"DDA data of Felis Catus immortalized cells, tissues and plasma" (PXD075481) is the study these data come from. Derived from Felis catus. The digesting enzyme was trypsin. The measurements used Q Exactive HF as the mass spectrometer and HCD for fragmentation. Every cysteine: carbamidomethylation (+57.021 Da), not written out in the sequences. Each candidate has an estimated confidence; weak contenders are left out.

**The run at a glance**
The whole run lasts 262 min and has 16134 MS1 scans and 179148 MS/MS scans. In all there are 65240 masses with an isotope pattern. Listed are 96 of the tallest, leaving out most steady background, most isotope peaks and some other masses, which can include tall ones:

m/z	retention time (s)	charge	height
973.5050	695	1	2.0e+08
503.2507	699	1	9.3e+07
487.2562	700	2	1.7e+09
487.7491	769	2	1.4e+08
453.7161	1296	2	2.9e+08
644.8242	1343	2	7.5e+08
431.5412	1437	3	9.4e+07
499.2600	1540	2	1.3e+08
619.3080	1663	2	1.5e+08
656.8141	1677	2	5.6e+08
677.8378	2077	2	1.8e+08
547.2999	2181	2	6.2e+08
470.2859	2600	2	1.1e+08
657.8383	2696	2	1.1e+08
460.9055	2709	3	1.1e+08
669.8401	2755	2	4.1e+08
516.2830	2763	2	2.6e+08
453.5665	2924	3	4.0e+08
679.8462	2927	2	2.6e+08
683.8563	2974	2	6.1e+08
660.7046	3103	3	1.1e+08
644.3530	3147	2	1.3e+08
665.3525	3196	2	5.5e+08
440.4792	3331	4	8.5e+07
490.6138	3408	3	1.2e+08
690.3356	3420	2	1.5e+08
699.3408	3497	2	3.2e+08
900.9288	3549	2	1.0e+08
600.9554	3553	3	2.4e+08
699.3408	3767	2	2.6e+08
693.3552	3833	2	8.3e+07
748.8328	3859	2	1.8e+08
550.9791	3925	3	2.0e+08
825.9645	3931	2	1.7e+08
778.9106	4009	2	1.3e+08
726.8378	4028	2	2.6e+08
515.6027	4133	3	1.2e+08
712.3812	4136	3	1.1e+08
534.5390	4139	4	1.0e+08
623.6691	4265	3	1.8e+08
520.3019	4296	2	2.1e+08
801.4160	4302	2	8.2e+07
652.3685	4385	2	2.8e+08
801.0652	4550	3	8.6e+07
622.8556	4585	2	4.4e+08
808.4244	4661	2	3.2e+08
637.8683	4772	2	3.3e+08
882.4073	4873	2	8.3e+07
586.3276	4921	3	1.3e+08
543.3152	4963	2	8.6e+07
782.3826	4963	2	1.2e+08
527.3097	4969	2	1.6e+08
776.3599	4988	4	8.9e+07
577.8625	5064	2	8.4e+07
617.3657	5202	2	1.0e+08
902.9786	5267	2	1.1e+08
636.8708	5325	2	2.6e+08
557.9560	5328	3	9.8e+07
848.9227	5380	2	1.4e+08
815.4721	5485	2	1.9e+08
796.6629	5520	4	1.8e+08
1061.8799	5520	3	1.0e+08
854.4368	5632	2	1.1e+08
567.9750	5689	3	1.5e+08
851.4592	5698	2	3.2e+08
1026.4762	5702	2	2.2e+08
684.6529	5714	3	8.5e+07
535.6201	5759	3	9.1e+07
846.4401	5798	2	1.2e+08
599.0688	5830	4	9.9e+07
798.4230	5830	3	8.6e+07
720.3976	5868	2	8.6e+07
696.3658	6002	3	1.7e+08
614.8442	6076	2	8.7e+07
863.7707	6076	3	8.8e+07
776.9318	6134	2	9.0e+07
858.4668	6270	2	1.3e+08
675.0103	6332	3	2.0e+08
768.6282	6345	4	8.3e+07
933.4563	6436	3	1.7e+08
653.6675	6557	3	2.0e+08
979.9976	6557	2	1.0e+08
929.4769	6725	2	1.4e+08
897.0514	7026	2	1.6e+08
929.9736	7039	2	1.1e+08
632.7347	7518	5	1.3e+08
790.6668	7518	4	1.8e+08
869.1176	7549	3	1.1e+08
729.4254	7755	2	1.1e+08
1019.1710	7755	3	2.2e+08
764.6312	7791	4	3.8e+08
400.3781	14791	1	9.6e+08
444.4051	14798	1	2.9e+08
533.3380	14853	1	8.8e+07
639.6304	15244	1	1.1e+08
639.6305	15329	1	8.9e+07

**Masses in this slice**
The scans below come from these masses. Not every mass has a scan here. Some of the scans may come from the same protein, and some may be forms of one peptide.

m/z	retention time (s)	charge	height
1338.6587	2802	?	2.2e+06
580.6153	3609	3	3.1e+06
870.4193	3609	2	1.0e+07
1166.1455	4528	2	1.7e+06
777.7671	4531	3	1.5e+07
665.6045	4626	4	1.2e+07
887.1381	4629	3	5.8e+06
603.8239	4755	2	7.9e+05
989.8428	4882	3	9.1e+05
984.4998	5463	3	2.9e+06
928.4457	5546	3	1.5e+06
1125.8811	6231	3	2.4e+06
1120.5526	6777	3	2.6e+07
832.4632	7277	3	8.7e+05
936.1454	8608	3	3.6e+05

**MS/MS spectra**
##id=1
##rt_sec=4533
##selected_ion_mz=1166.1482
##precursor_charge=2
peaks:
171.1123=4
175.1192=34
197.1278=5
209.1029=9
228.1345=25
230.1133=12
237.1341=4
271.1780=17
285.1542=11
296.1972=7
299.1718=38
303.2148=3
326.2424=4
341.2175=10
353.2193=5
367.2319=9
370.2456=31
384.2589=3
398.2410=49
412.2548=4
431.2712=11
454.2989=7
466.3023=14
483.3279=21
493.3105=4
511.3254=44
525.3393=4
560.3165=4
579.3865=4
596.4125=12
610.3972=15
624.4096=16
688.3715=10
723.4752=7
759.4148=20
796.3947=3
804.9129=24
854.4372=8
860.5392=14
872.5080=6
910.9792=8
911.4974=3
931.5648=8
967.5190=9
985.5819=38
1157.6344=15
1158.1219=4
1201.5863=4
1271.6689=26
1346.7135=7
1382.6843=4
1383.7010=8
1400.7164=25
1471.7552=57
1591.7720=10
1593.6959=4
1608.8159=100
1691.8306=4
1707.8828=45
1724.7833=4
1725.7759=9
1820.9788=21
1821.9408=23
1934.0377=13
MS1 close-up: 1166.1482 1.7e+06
Interpretation: GLGAVILVHAENGDLIAQEQKR
Probability: 99%
Could also be: none
Protein: Amidohydrolase-related domain-containing protein (CRMP1, A0ABI7Y6J8)
Ion assignments:
y1	175.12
y2	303.21
y3	431.27
y4	560.32
y5	688.37
y6	759.41
y7	872.51
y8	985.58
y10	1157.63
y11	1271.67
y12	1400.72
y13	1471.76
y14	1608.82
y14^2	804.91
y15	1707.88
y15^2	854.44
y16	1820.98
y16^2	910.98
y17	1934.04
y17^2	967.52
b2	171.11
b3	228.13
b4	299.17
b5	398.24
b6	511.33
b7	624.41
b8	723.48
b9	860.54
b10	931.56
b14	1346.71
y12-H2O	1382.68
y12-NH3	1383.70
y14-NH3	1591.77
y14-NH3^2	796.39
b6-H2O	493.31
a4	271.18
a5	370.25
a6	483.33
a7	596.41
int. HA	209.10
int. VH	237.13
int. VIL	326.24
int. LGAV	341.22

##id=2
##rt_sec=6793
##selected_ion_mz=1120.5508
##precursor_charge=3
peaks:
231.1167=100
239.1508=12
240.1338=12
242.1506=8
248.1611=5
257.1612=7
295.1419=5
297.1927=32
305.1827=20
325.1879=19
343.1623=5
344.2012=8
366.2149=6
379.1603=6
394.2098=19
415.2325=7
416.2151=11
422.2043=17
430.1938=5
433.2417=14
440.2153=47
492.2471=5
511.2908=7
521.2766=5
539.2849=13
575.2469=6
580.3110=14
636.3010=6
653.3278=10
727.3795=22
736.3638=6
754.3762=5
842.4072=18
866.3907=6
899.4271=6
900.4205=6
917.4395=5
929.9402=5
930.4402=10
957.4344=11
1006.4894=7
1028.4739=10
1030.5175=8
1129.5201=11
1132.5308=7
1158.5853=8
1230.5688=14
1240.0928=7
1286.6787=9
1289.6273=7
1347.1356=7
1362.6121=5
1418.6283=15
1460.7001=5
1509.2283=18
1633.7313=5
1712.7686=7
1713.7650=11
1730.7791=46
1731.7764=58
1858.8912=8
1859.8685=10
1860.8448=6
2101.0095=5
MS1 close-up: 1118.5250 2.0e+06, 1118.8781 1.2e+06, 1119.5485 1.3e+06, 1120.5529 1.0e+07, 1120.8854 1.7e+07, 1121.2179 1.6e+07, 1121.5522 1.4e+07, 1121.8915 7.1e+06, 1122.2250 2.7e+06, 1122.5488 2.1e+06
Interpretation: MVIPGGIDVNTYLQKPSQGMTTADDFFQGTK
Probability: 99%
Could also be: none
Protein: Amidohydrolase-related domain-containing protein (CRMP1, A0ABI7Y6J8)
Ion assignments:
y2	248.16
y3	305.18
y4	433.24
y5	580.31
y6	727.38
y7	842.41
y8	957.43
y9	1028.47
y10	1129.52
y11	1230.57
y13	1418.63
y15	1633.73
y16	1730.78
y17^2	929.94
b2	231.12
b3	344.20
y4-H2O	415.23
y4-NH3	416.22
y16-H2O	1712.77
int. LQ	242.15
int. QK	257.16
int. IPGG	325.19
int. GGID	343.16
int. NTY	379.16
int. DVNT	430.19
int. PGGID	440.22
int. NTYL	492.25
int. PGGIDV	539.28
y17^2 M+1	930.44
y16-H2O M+1	1713.77
y16 M+1	1731.78

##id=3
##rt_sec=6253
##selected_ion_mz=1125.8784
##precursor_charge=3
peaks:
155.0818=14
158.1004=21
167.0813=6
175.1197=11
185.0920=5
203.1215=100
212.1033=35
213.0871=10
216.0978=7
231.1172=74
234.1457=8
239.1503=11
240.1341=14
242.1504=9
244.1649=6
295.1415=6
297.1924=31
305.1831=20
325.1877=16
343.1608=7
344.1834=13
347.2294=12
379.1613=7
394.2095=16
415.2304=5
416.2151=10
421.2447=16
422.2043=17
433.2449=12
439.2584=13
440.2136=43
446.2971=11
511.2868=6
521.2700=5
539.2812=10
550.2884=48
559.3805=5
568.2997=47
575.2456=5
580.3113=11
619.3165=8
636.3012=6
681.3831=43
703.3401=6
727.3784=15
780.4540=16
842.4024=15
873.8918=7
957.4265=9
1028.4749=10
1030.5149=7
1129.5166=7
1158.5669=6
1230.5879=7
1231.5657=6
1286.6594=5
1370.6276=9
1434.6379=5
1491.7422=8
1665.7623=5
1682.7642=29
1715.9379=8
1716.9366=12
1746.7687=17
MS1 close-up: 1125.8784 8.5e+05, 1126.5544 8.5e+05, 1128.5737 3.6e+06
Compared with scan 2, this peptide measures about 15.98 Da heavier. Recurring here: scan 2's y4, y5, y6, y7, y8, y9, y10 and y11. Shifted by that mass: that scan's y13 to 1434.64, y16 to 1746.77.
Interpretation: MVIPGGIDVNTYLQKPSQGM(+15.99)TTADDFFQGTK
Probability: 90%
Could also be: none
Protein: Amidohydrolase-related domain-containing protein (CRMP1, A0ABI7Y6J8)
Ion assignments:
y3	305.18
y4	433.24
y5	580.31
y6	727.38
y7	842.40
y8	957.43
y9	1028.47
y10	1129.52
y11	1230.59
y13	1434.64
y16	1746.77
y16^2	873.89
b2	231.12
y4-H2O	415.23
y4-NH3	416.22
y13-CH4SO	1370.63
y16-CH4SO	1682.76
a2	203.12
int. PGG	212.10
int. IPGG	325.19
int. GGID	343.16
int. NTY	379.16
int. PGGID	440.21
int. PGGIDV	539.28

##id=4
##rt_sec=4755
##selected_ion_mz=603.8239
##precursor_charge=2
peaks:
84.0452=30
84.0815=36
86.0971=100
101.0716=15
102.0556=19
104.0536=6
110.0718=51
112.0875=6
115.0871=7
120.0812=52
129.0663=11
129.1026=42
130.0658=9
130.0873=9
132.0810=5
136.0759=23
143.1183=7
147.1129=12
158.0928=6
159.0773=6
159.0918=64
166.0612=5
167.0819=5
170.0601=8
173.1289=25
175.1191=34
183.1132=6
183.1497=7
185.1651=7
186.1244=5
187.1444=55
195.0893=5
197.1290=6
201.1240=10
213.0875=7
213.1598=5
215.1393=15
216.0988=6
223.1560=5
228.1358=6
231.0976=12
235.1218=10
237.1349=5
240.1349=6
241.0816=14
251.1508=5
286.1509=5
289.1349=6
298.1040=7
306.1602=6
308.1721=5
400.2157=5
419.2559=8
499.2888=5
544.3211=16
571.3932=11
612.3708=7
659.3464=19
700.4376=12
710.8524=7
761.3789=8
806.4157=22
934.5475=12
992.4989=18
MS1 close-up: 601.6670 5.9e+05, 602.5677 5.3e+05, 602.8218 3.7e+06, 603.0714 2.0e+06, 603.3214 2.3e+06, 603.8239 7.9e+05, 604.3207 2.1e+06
Interpretation: TLWFDLQQR
Probability: 99%
Could also be: none
Protein: N-terminal EF-hand calcium binding protein 2 (NECAB2, A0ABI7WLF3)
Ion assignments:
y1	175.12
y4	544.32
y5	659.35
y6	806.42
y7	992.50
b2	215.14
y1-NH3	158.09
y2-NH3	286.15
b2-H2O	197.13
a2	187.14
imm Q-NH3	84.05
imm L/I	86.10
imm Q	101.07
imm R-NH3	112.09
imm F	120.08
imm W	159.09

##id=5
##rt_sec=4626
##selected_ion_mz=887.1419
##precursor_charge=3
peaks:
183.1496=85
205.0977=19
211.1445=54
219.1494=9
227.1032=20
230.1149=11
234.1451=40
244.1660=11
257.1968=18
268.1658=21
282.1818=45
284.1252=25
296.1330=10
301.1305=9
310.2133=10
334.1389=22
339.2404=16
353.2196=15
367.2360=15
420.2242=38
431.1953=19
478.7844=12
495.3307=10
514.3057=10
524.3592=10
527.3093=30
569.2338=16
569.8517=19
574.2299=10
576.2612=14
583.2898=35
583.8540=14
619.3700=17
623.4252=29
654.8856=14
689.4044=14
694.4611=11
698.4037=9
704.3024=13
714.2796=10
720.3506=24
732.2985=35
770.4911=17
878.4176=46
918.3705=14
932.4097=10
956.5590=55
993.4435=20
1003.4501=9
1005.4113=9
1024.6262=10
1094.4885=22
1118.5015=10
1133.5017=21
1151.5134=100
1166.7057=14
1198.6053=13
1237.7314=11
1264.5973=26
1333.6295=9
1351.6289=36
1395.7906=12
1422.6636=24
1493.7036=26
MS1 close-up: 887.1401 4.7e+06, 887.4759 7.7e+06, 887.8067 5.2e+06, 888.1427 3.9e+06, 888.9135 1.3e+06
Interpretation: KKGPLVFGEPIAASLGTDGTHYWSK
Probability: 99%
Could also be: none
Protein: Amidohydrolase-related domain-containing protein (CRMP1, A0ABI7Y6J8)
Ion assignments:
y2	234.15
y3	420.22
y4	583.29
y5	720.35
y7	878.42
y8	993.44
y9	1094.49
y10	1151.51
y10^2	576.26
y11	1264.60
y12	1351.63
y13	1422.66
y14	1493.70
b2	257.20
b5	524.36
b6	623.43
b7	770.49
b9	956.56
b9^2	478.78
b10^2	527.31
b11	1166.71
b11^2	583.85
b12	1237.73
b12^2	619.37
b13^2	654.89
b14	1395.79
b14^2	698.40
y7-NH3^2	431.20
y10-H2O	1133.50
y12-H2O	1333.63
b14-H2O^2	689.40
int. PL-CO	183.15
int. FG	205.10
int. PL	211.14
int. EP	227.10
int. AAS	230.11
int. GPL	268.17
int. PIA	282.18
int. GEP	284.13
int. GTH	296.13
int. HY	301.13
int. PLV	310.21
int. FGE	334.14
int. PIAA	353.22
int. GPLV	367.24
int. PLVFG	514.31

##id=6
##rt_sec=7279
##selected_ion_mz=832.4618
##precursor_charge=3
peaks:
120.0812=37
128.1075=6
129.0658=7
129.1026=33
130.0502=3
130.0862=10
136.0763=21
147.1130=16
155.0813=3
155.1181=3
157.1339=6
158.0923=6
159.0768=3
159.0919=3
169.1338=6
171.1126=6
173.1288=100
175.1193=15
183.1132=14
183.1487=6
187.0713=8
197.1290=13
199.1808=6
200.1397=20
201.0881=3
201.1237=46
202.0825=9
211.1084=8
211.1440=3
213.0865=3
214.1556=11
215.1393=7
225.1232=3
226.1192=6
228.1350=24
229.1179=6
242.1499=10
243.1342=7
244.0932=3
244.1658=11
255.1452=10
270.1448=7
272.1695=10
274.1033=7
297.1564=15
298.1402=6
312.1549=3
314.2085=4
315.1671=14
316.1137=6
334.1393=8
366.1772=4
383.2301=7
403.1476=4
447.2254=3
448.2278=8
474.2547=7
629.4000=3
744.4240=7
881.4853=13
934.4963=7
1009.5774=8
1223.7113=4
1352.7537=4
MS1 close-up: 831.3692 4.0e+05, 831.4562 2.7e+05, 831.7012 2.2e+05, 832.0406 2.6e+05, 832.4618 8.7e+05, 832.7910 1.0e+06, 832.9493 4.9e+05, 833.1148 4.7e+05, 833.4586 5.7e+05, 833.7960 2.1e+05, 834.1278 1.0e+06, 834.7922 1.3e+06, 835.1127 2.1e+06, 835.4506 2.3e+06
Interpretation: SILNSLSGEELETLKHDLQQLK
Probability: 90%
Could also be: none
Protein: Family with sequence similarity 114 member A2 (FAM114A2, A0ABI7X1I5)
Ion assignments:
y1	147.11
y5	629.40
y6	744.42
y7	881.49
y8	1009.58
y10	1223.71
y11	1352.75
y16^2	934.50
b2	201.12
b3	314.21
y1-H2O	129.10
y1-NH3	130.09
b2-H2O	183.11
a2	173.13
int. SGE	274.10
int. LNS-H2O	297.16
int. LNS	315.17
int. GEE	316.11
int. HDL	366.18
int. SGEE	403.15

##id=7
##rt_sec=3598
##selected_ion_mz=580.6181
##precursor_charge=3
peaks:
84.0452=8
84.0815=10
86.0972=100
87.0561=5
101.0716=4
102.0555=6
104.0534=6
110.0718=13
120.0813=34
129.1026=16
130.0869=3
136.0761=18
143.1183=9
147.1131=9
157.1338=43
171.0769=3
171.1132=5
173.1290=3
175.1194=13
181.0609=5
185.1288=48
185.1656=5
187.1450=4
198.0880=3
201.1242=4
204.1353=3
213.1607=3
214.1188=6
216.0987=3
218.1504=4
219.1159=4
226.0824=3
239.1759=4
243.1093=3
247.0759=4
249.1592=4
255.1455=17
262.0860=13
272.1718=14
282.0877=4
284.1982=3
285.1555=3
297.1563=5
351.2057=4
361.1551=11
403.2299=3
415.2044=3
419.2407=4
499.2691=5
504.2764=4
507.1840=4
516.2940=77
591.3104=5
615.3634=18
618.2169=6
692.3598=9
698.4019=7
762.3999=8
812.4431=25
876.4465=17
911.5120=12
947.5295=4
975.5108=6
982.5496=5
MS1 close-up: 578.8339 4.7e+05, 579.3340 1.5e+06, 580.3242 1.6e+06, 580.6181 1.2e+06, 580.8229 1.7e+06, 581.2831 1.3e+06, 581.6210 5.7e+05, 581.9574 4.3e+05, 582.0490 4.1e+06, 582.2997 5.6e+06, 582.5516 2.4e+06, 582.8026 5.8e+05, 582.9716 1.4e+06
Interpretation: MDENQFVAITSTNAAK
Probability: 99%
Could also be: none
Protein: Amidohydrolase-related domain-containing protein (CRMP1, A0ABI7Y6J8)
Ion assignments:
y1	147.11
y2	218.15
y4	403.23
y5	504.28
y6	591.31
y7	692.36
b2	247.08
b5	618.22
y1-H2O	129.10
y1-NH3	130.09
y2-NH3	201.12
int. VAI	284.20
imm E-H2O	84.05
imm K-NH3	84.08
imm L/I	86.10
imm N	87.06
imm Q	101.07
imm E	102.06
imm M	104.05
imm F	120.08

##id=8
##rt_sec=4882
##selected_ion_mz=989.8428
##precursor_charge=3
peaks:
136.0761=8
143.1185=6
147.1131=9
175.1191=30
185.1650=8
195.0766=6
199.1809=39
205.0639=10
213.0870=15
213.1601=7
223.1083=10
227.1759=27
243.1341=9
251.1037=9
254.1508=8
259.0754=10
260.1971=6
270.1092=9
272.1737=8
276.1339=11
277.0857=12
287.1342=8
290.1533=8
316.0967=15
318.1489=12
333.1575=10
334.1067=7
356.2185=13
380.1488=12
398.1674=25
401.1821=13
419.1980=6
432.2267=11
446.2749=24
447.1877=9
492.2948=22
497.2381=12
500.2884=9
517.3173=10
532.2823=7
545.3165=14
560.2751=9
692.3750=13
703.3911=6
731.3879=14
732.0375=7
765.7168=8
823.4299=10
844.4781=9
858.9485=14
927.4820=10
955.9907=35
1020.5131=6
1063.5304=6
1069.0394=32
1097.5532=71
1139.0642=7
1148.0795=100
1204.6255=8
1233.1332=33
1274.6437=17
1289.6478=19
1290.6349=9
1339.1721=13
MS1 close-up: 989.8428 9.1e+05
Interpretation: ILEM(+15.99)GITGPEGHALSRPEELEAEAVFR
Probability: 99%
Could also be: none
Protein: Amidohydrolase-related domain-containing protein (CRMP1, A0ABI7Y6J8)
Ion assignments:
y1	175.12
y4	492.29
y6	692.38
y9^2	532.28
y11	1289.65
y14^2	823.43
y15^2	858.95
y16^2	927.48
y17^2	955.99
y18^2	1020.51
y19^2	1069.04
y20^2	1097.55
y21^2	1148.08
y22^2	1204.63
y23^2	1233.13
b2	227.18
b3	356.22
b5	560.28
y21-H2O^2	1139.06
a2	199.18
int. M(+15.99)G	205.06
int. LE	243.13
int. EM(+15.99)-H2O	259.08
int. EM(+15.99)	277.09
int. EM(+15.99)G-H2O	316.10
int. M(+15.99)GI	318.15
int. EM(+15.99)G	334.11
int. M(+15.99)GIT	419.20

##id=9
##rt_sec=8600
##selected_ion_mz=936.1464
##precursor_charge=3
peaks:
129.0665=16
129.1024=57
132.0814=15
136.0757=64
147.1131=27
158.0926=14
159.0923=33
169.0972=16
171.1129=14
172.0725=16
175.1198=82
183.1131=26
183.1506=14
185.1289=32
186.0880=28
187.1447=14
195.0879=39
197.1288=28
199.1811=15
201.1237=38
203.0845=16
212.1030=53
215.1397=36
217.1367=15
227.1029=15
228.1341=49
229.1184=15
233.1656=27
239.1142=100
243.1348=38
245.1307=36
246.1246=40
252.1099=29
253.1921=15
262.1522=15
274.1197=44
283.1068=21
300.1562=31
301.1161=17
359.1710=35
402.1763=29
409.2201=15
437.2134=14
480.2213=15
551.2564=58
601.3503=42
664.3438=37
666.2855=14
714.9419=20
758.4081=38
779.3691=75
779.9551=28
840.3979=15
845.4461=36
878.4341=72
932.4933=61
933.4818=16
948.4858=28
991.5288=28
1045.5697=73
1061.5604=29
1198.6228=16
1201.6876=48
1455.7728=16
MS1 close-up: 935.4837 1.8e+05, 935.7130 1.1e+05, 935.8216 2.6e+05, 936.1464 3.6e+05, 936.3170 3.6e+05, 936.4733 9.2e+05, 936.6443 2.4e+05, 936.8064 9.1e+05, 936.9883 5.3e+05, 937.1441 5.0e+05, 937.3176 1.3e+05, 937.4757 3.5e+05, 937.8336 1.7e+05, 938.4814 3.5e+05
Interpretation: THYGLLFDEFQGLSHLEALEMLSR
Probability: 90%
Could also be: none
Protein: Family with sequence similarity 114 member A2 (FAM114A2, A0ABI7X1I5)
Ion assignments:
y1	175.12
y2	262.15
y8	948.49
y9	1061.56
y10	1198.62
y13	1455.77
b2	239.11
b3	402.18
y1-NH3	158.09
y4-NH3^2	245.13
imm Y	136.08

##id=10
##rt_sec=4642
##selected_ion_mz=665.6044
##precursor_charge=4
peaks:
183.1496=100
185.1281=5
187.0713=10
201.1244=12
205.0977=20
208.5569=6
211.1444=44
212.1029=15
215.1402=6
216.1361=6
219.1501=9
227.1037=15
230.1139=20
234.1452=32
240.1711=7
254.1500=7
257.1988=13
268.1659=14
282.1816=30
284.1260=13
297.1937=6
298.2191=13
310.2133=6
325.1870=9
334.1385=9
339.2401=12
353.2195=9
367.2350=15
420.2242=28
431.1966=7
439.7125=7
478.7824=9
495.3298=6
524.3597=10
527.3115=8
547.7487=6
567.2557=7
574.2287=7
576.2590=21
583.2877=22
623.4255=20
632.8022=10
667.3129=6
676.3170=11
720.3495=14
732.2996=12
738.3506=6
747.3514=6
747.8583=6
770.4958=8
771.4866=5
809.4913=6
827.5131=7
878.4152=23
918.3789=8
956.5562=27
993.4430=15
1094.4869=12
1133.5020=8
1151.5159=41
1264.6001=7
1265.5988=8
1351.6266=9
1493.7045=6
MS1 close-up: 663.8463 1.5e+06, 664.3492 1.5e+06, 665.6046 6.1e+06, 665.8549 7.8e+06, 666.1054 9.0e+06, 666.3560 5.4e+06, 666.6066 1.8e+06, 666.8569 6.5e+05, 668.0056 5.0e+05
Same neutral mass as scan 5, in a different charge state and at about the same time. Shared peaks include that scan's y7, y8, y9, y10, y10^2, y11, y12 and y14.
Interpretation: KKGPLVFGEPIAASLGTDGTHYWSK
Probability: 99%
Could also be: none
Protein: Amidohydrolase-related domain-containing protein (CRMP1, A0ABI7Y6J8)
Ion assignments:
y2	234.15
y3	420.22
y4	583.29
y5	720.35
y7	878.42
y7^2	439.71
y8	993.44
y9	1094.49
y9^2	547.75
y10	1151.52
y10^2	576.26
y11	1264.60
y11^2	632.80
y12	1351.63
y12^2	676.32
y14	1493.70
y14^2	747.35
b2	257.20
b5	524.36
b6	623.43
b7	770.50
b8	827.51
b9	956.56
b9^2	478.78
b10^2	527.31
y2-H2O	216.14
y7-NH3^2	431.20
y10-H2O	1133.50
y10-H2O^2	567.26
y12-H2O^2	667.31
y14-H2O^2	738.35
b2-NH3	240.17
b3-NH3	297.19
int. PL-CO	183.15
int. IA	185.13
int. GE	187.07
int. SL	201.12
int. FG	205.10
int. PL	211.14
int. AAS-H2O	212.10
int. EP	227.10
int. AAS	230.11
int. GPL	268.17
int. PIA	282.18
int. GEP	284.13
int. PLV	310.21
int. FGE	334.14
int. PIAA	353.22
int. GPLV	367.24
y14^2 M+1	747.86
y11 M+1	1265.60

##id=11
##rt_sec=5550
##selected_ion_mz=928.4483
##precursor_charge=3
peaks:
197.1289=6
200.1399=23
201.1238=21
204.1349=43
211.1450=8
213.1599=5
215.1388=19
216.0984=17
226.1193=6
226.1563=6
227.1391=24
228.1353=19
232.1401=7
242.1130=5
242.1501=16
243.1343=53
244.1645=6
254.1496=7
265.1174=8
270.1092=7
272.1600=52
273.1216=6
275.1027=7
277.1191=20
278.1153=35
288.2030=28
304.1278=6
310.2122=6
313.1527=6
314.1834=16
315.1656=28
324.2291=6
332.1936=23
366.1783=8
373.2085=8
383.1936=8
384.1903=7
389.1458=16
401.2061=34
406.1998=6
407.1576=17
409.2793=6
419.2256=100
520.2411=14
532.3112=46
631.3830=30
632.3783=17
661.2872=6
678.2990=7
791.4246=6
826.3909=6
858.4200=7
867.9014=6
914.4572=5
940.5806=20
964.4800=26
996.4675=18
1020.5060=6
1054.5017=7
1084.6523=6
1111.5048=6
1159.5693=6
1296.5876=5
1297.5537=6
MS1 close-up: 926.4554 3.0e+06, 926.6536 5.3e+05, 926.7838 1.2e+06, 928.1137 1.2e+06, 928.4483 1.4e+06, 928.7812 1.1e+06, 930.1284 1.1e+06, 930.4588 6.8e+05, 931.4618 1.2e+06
Interpretation: SALEYNIFEGM(+15.99)ECHGSPLVVISQGK at M+2
Probability: 80%
Could also be: SALEYN(+0.98)IFEGM(+15.99)ECHGSPLVVISQGK at M+1 - 10%
Protein: Amidohydrolase-related domain-containing protein (CRMP1, A0ABI7Y6J8)
Ion assignments for the first candidate:
y2	204.13
y3	332.19
y4	419.23
y5	532.31
y6	631.38
y9	940.58
y11	1084.65
b3	272.16
b4	401.21
b6	678.30
y3-H2O	314.18
y3-NH3	315.17
b3-H2O	254.15
b4-H2O	383.19
b6-NH3	661.29
a3	244.16
a4	373.21
int. NI-CO	200.14
int. IS	201.12
int. PL	211.15
int. LV	213.16
int. LE-CO	215.14
int. SQ	216.10
int. NI	228.14
int. GSP	242.11
int. LE	243.13
int. SQG	273.12
int. FE	277.12
int. YN	278.12
int. PLV	310.21
int. EYN-H2O	389.15
int. LEY	406.20
int. EYN	407.16
int. PLVV	409.28
int. LEYN	520.24

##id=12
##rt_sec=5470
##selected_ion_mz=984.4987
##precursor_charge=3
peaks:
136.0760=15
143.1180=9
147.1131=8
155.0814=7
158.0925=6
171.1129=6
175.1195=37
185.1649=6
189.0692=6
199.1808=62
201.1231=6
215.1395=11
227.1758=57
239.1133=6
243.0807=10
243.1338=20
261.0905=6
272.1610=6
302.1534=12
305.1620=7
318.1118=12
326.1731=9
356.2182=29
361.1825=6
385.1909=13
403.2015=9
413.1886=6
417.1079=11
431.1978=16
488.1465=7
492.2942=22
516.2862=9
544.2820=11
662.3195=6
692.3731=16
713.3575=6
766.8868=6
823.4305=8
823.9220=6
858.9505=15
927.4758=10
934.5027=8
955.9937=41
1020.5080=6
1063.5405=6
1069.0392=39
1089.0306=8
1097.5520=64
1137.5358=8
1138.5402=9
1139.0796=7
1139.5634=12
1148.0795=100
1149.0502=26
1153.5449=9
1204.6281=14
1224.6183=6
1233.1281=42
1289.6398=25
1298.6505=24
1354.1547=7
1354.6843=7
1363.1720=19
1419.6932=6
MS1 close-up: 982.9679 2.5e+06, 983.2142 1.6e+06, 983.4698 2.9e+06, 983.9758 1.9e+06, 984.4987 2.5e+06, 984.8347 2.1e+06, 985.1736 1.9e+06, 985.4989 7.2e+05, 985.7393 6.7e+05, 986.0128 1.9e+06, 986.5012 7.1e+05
Relative to scan 8, this peptide measures about 16.03 Da lighter. The peaks in common include scan 8's y16^2, y17^2, y18^2, y19^2, y20^2, y21^2, y22^2 and y23^2.
Interpretation: ILEMGITGPEGHALSRPEELEAEAVFR
Probability: 99%
Could also be: none
Protein: Amidohydrolase-related domain-containing protein (CRMP1, A0ABI7Y6J8)
Ion assignments:
y1	175.12
y4	492.29
y6	692.37
y8	934.50
y9	1063.54
y11	1289.64
y13^2	766.89
y14^2	823.43
y15^2	858.95
y16^2	927.48
y17^2	955.99
y18^2	1020.51
y19^2	1069.04
y20^2	1097.55
y21^2	1148.08
y22^2	1204.63
y23^2	1233.13
y24^2	1298.65
y25^2	1363.17
b2	227.18
b3	356.22
b5	544.28
y1-NH3	158.09
y2-NH3	305.16
y20-NH3^2	1089.03
y21-H2O^2	1139.08
y21-NH3^2	1139.56
y23-NH3^2	1224.62
y25-H2O^2	1354.15
a2	199.18
a5	516.29
int. GI-CO	143.12
int. GP	155.08
int. GI	171.11
int. MG	189.07
int. LS	201.12
int. IT	215.14
int. EM-H2O	243.08
int. LE	243.13
int. EM	261.09
int. GIT	272.16
int. MGI	302.15
int. EMG	318.11
int. MGIT	403.20
int. LEMG	431.20

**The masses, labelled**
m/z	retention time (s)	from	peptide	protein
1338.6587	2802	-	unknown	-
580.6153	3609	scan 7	MDENQFVAITSTNAAK	CRMP1
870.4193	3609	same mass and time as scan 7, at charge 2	MDENQFVAITSTNAAK	CRMP1
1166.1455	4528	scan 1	GLGAVILVHAENGDLIAQEQKR	CRMP1
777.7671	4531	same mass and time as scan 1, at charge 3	GLGAVILVHAENGDLIAQEQKR	CRMP1
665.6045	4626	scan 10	KKGPLVFGEPIAASLGTDGTHYWSK	CRMP1
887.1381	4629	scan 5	KKGPLVFGEPIAASLGTDGTHYWSK	CRMP1
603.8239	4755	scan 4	TLWFDLQQR	NECAB2
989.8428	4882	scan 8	ILEM(+15.99)GITGPEGHALSRPEELEAEAVFR	CRMP1
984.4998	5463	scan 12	ILEMGITGPEGHALSRPEELEAEAVFR	CRMP1
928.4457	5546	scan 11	SALEYNIFEGM(+15.99)ECHGSPLVVISQGK at M+2 (uncertain)	CRMP1
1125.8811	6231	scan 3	MVIPGGIDVNTYLQKPSQGM(+15.99)TTADDFFQGTK	CRMP1
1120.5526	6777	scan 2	MVIPGGIDVNTYLQKPSQGMTTADDFFQGTK	CRMP1
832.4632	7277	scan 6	SILNSLSGEELETLKHDLQQLK	FAM114A2
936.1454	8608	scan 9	THYGLLFDEFQGLSHLEALEMLSR	FAM114A2

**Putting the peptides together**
- Scans 1, 2, 3, 5, 7, 8, 10, 11 and 12: 6 peptides of Amidohydrolase-related domain-containing protein (CRMP1, A0ABI7Y6J8). These scans cover residues 178-208, 304-352, 383-407, 489-504 and 541-565 of its 686 residues.
- Scans 6 and 9: 2 peptides of Family with sequence similarity 114 member A2 (FAM114A2, A0ABI7X1I5). These scans cover residues 310-333 and 341-362 of its 569 residues.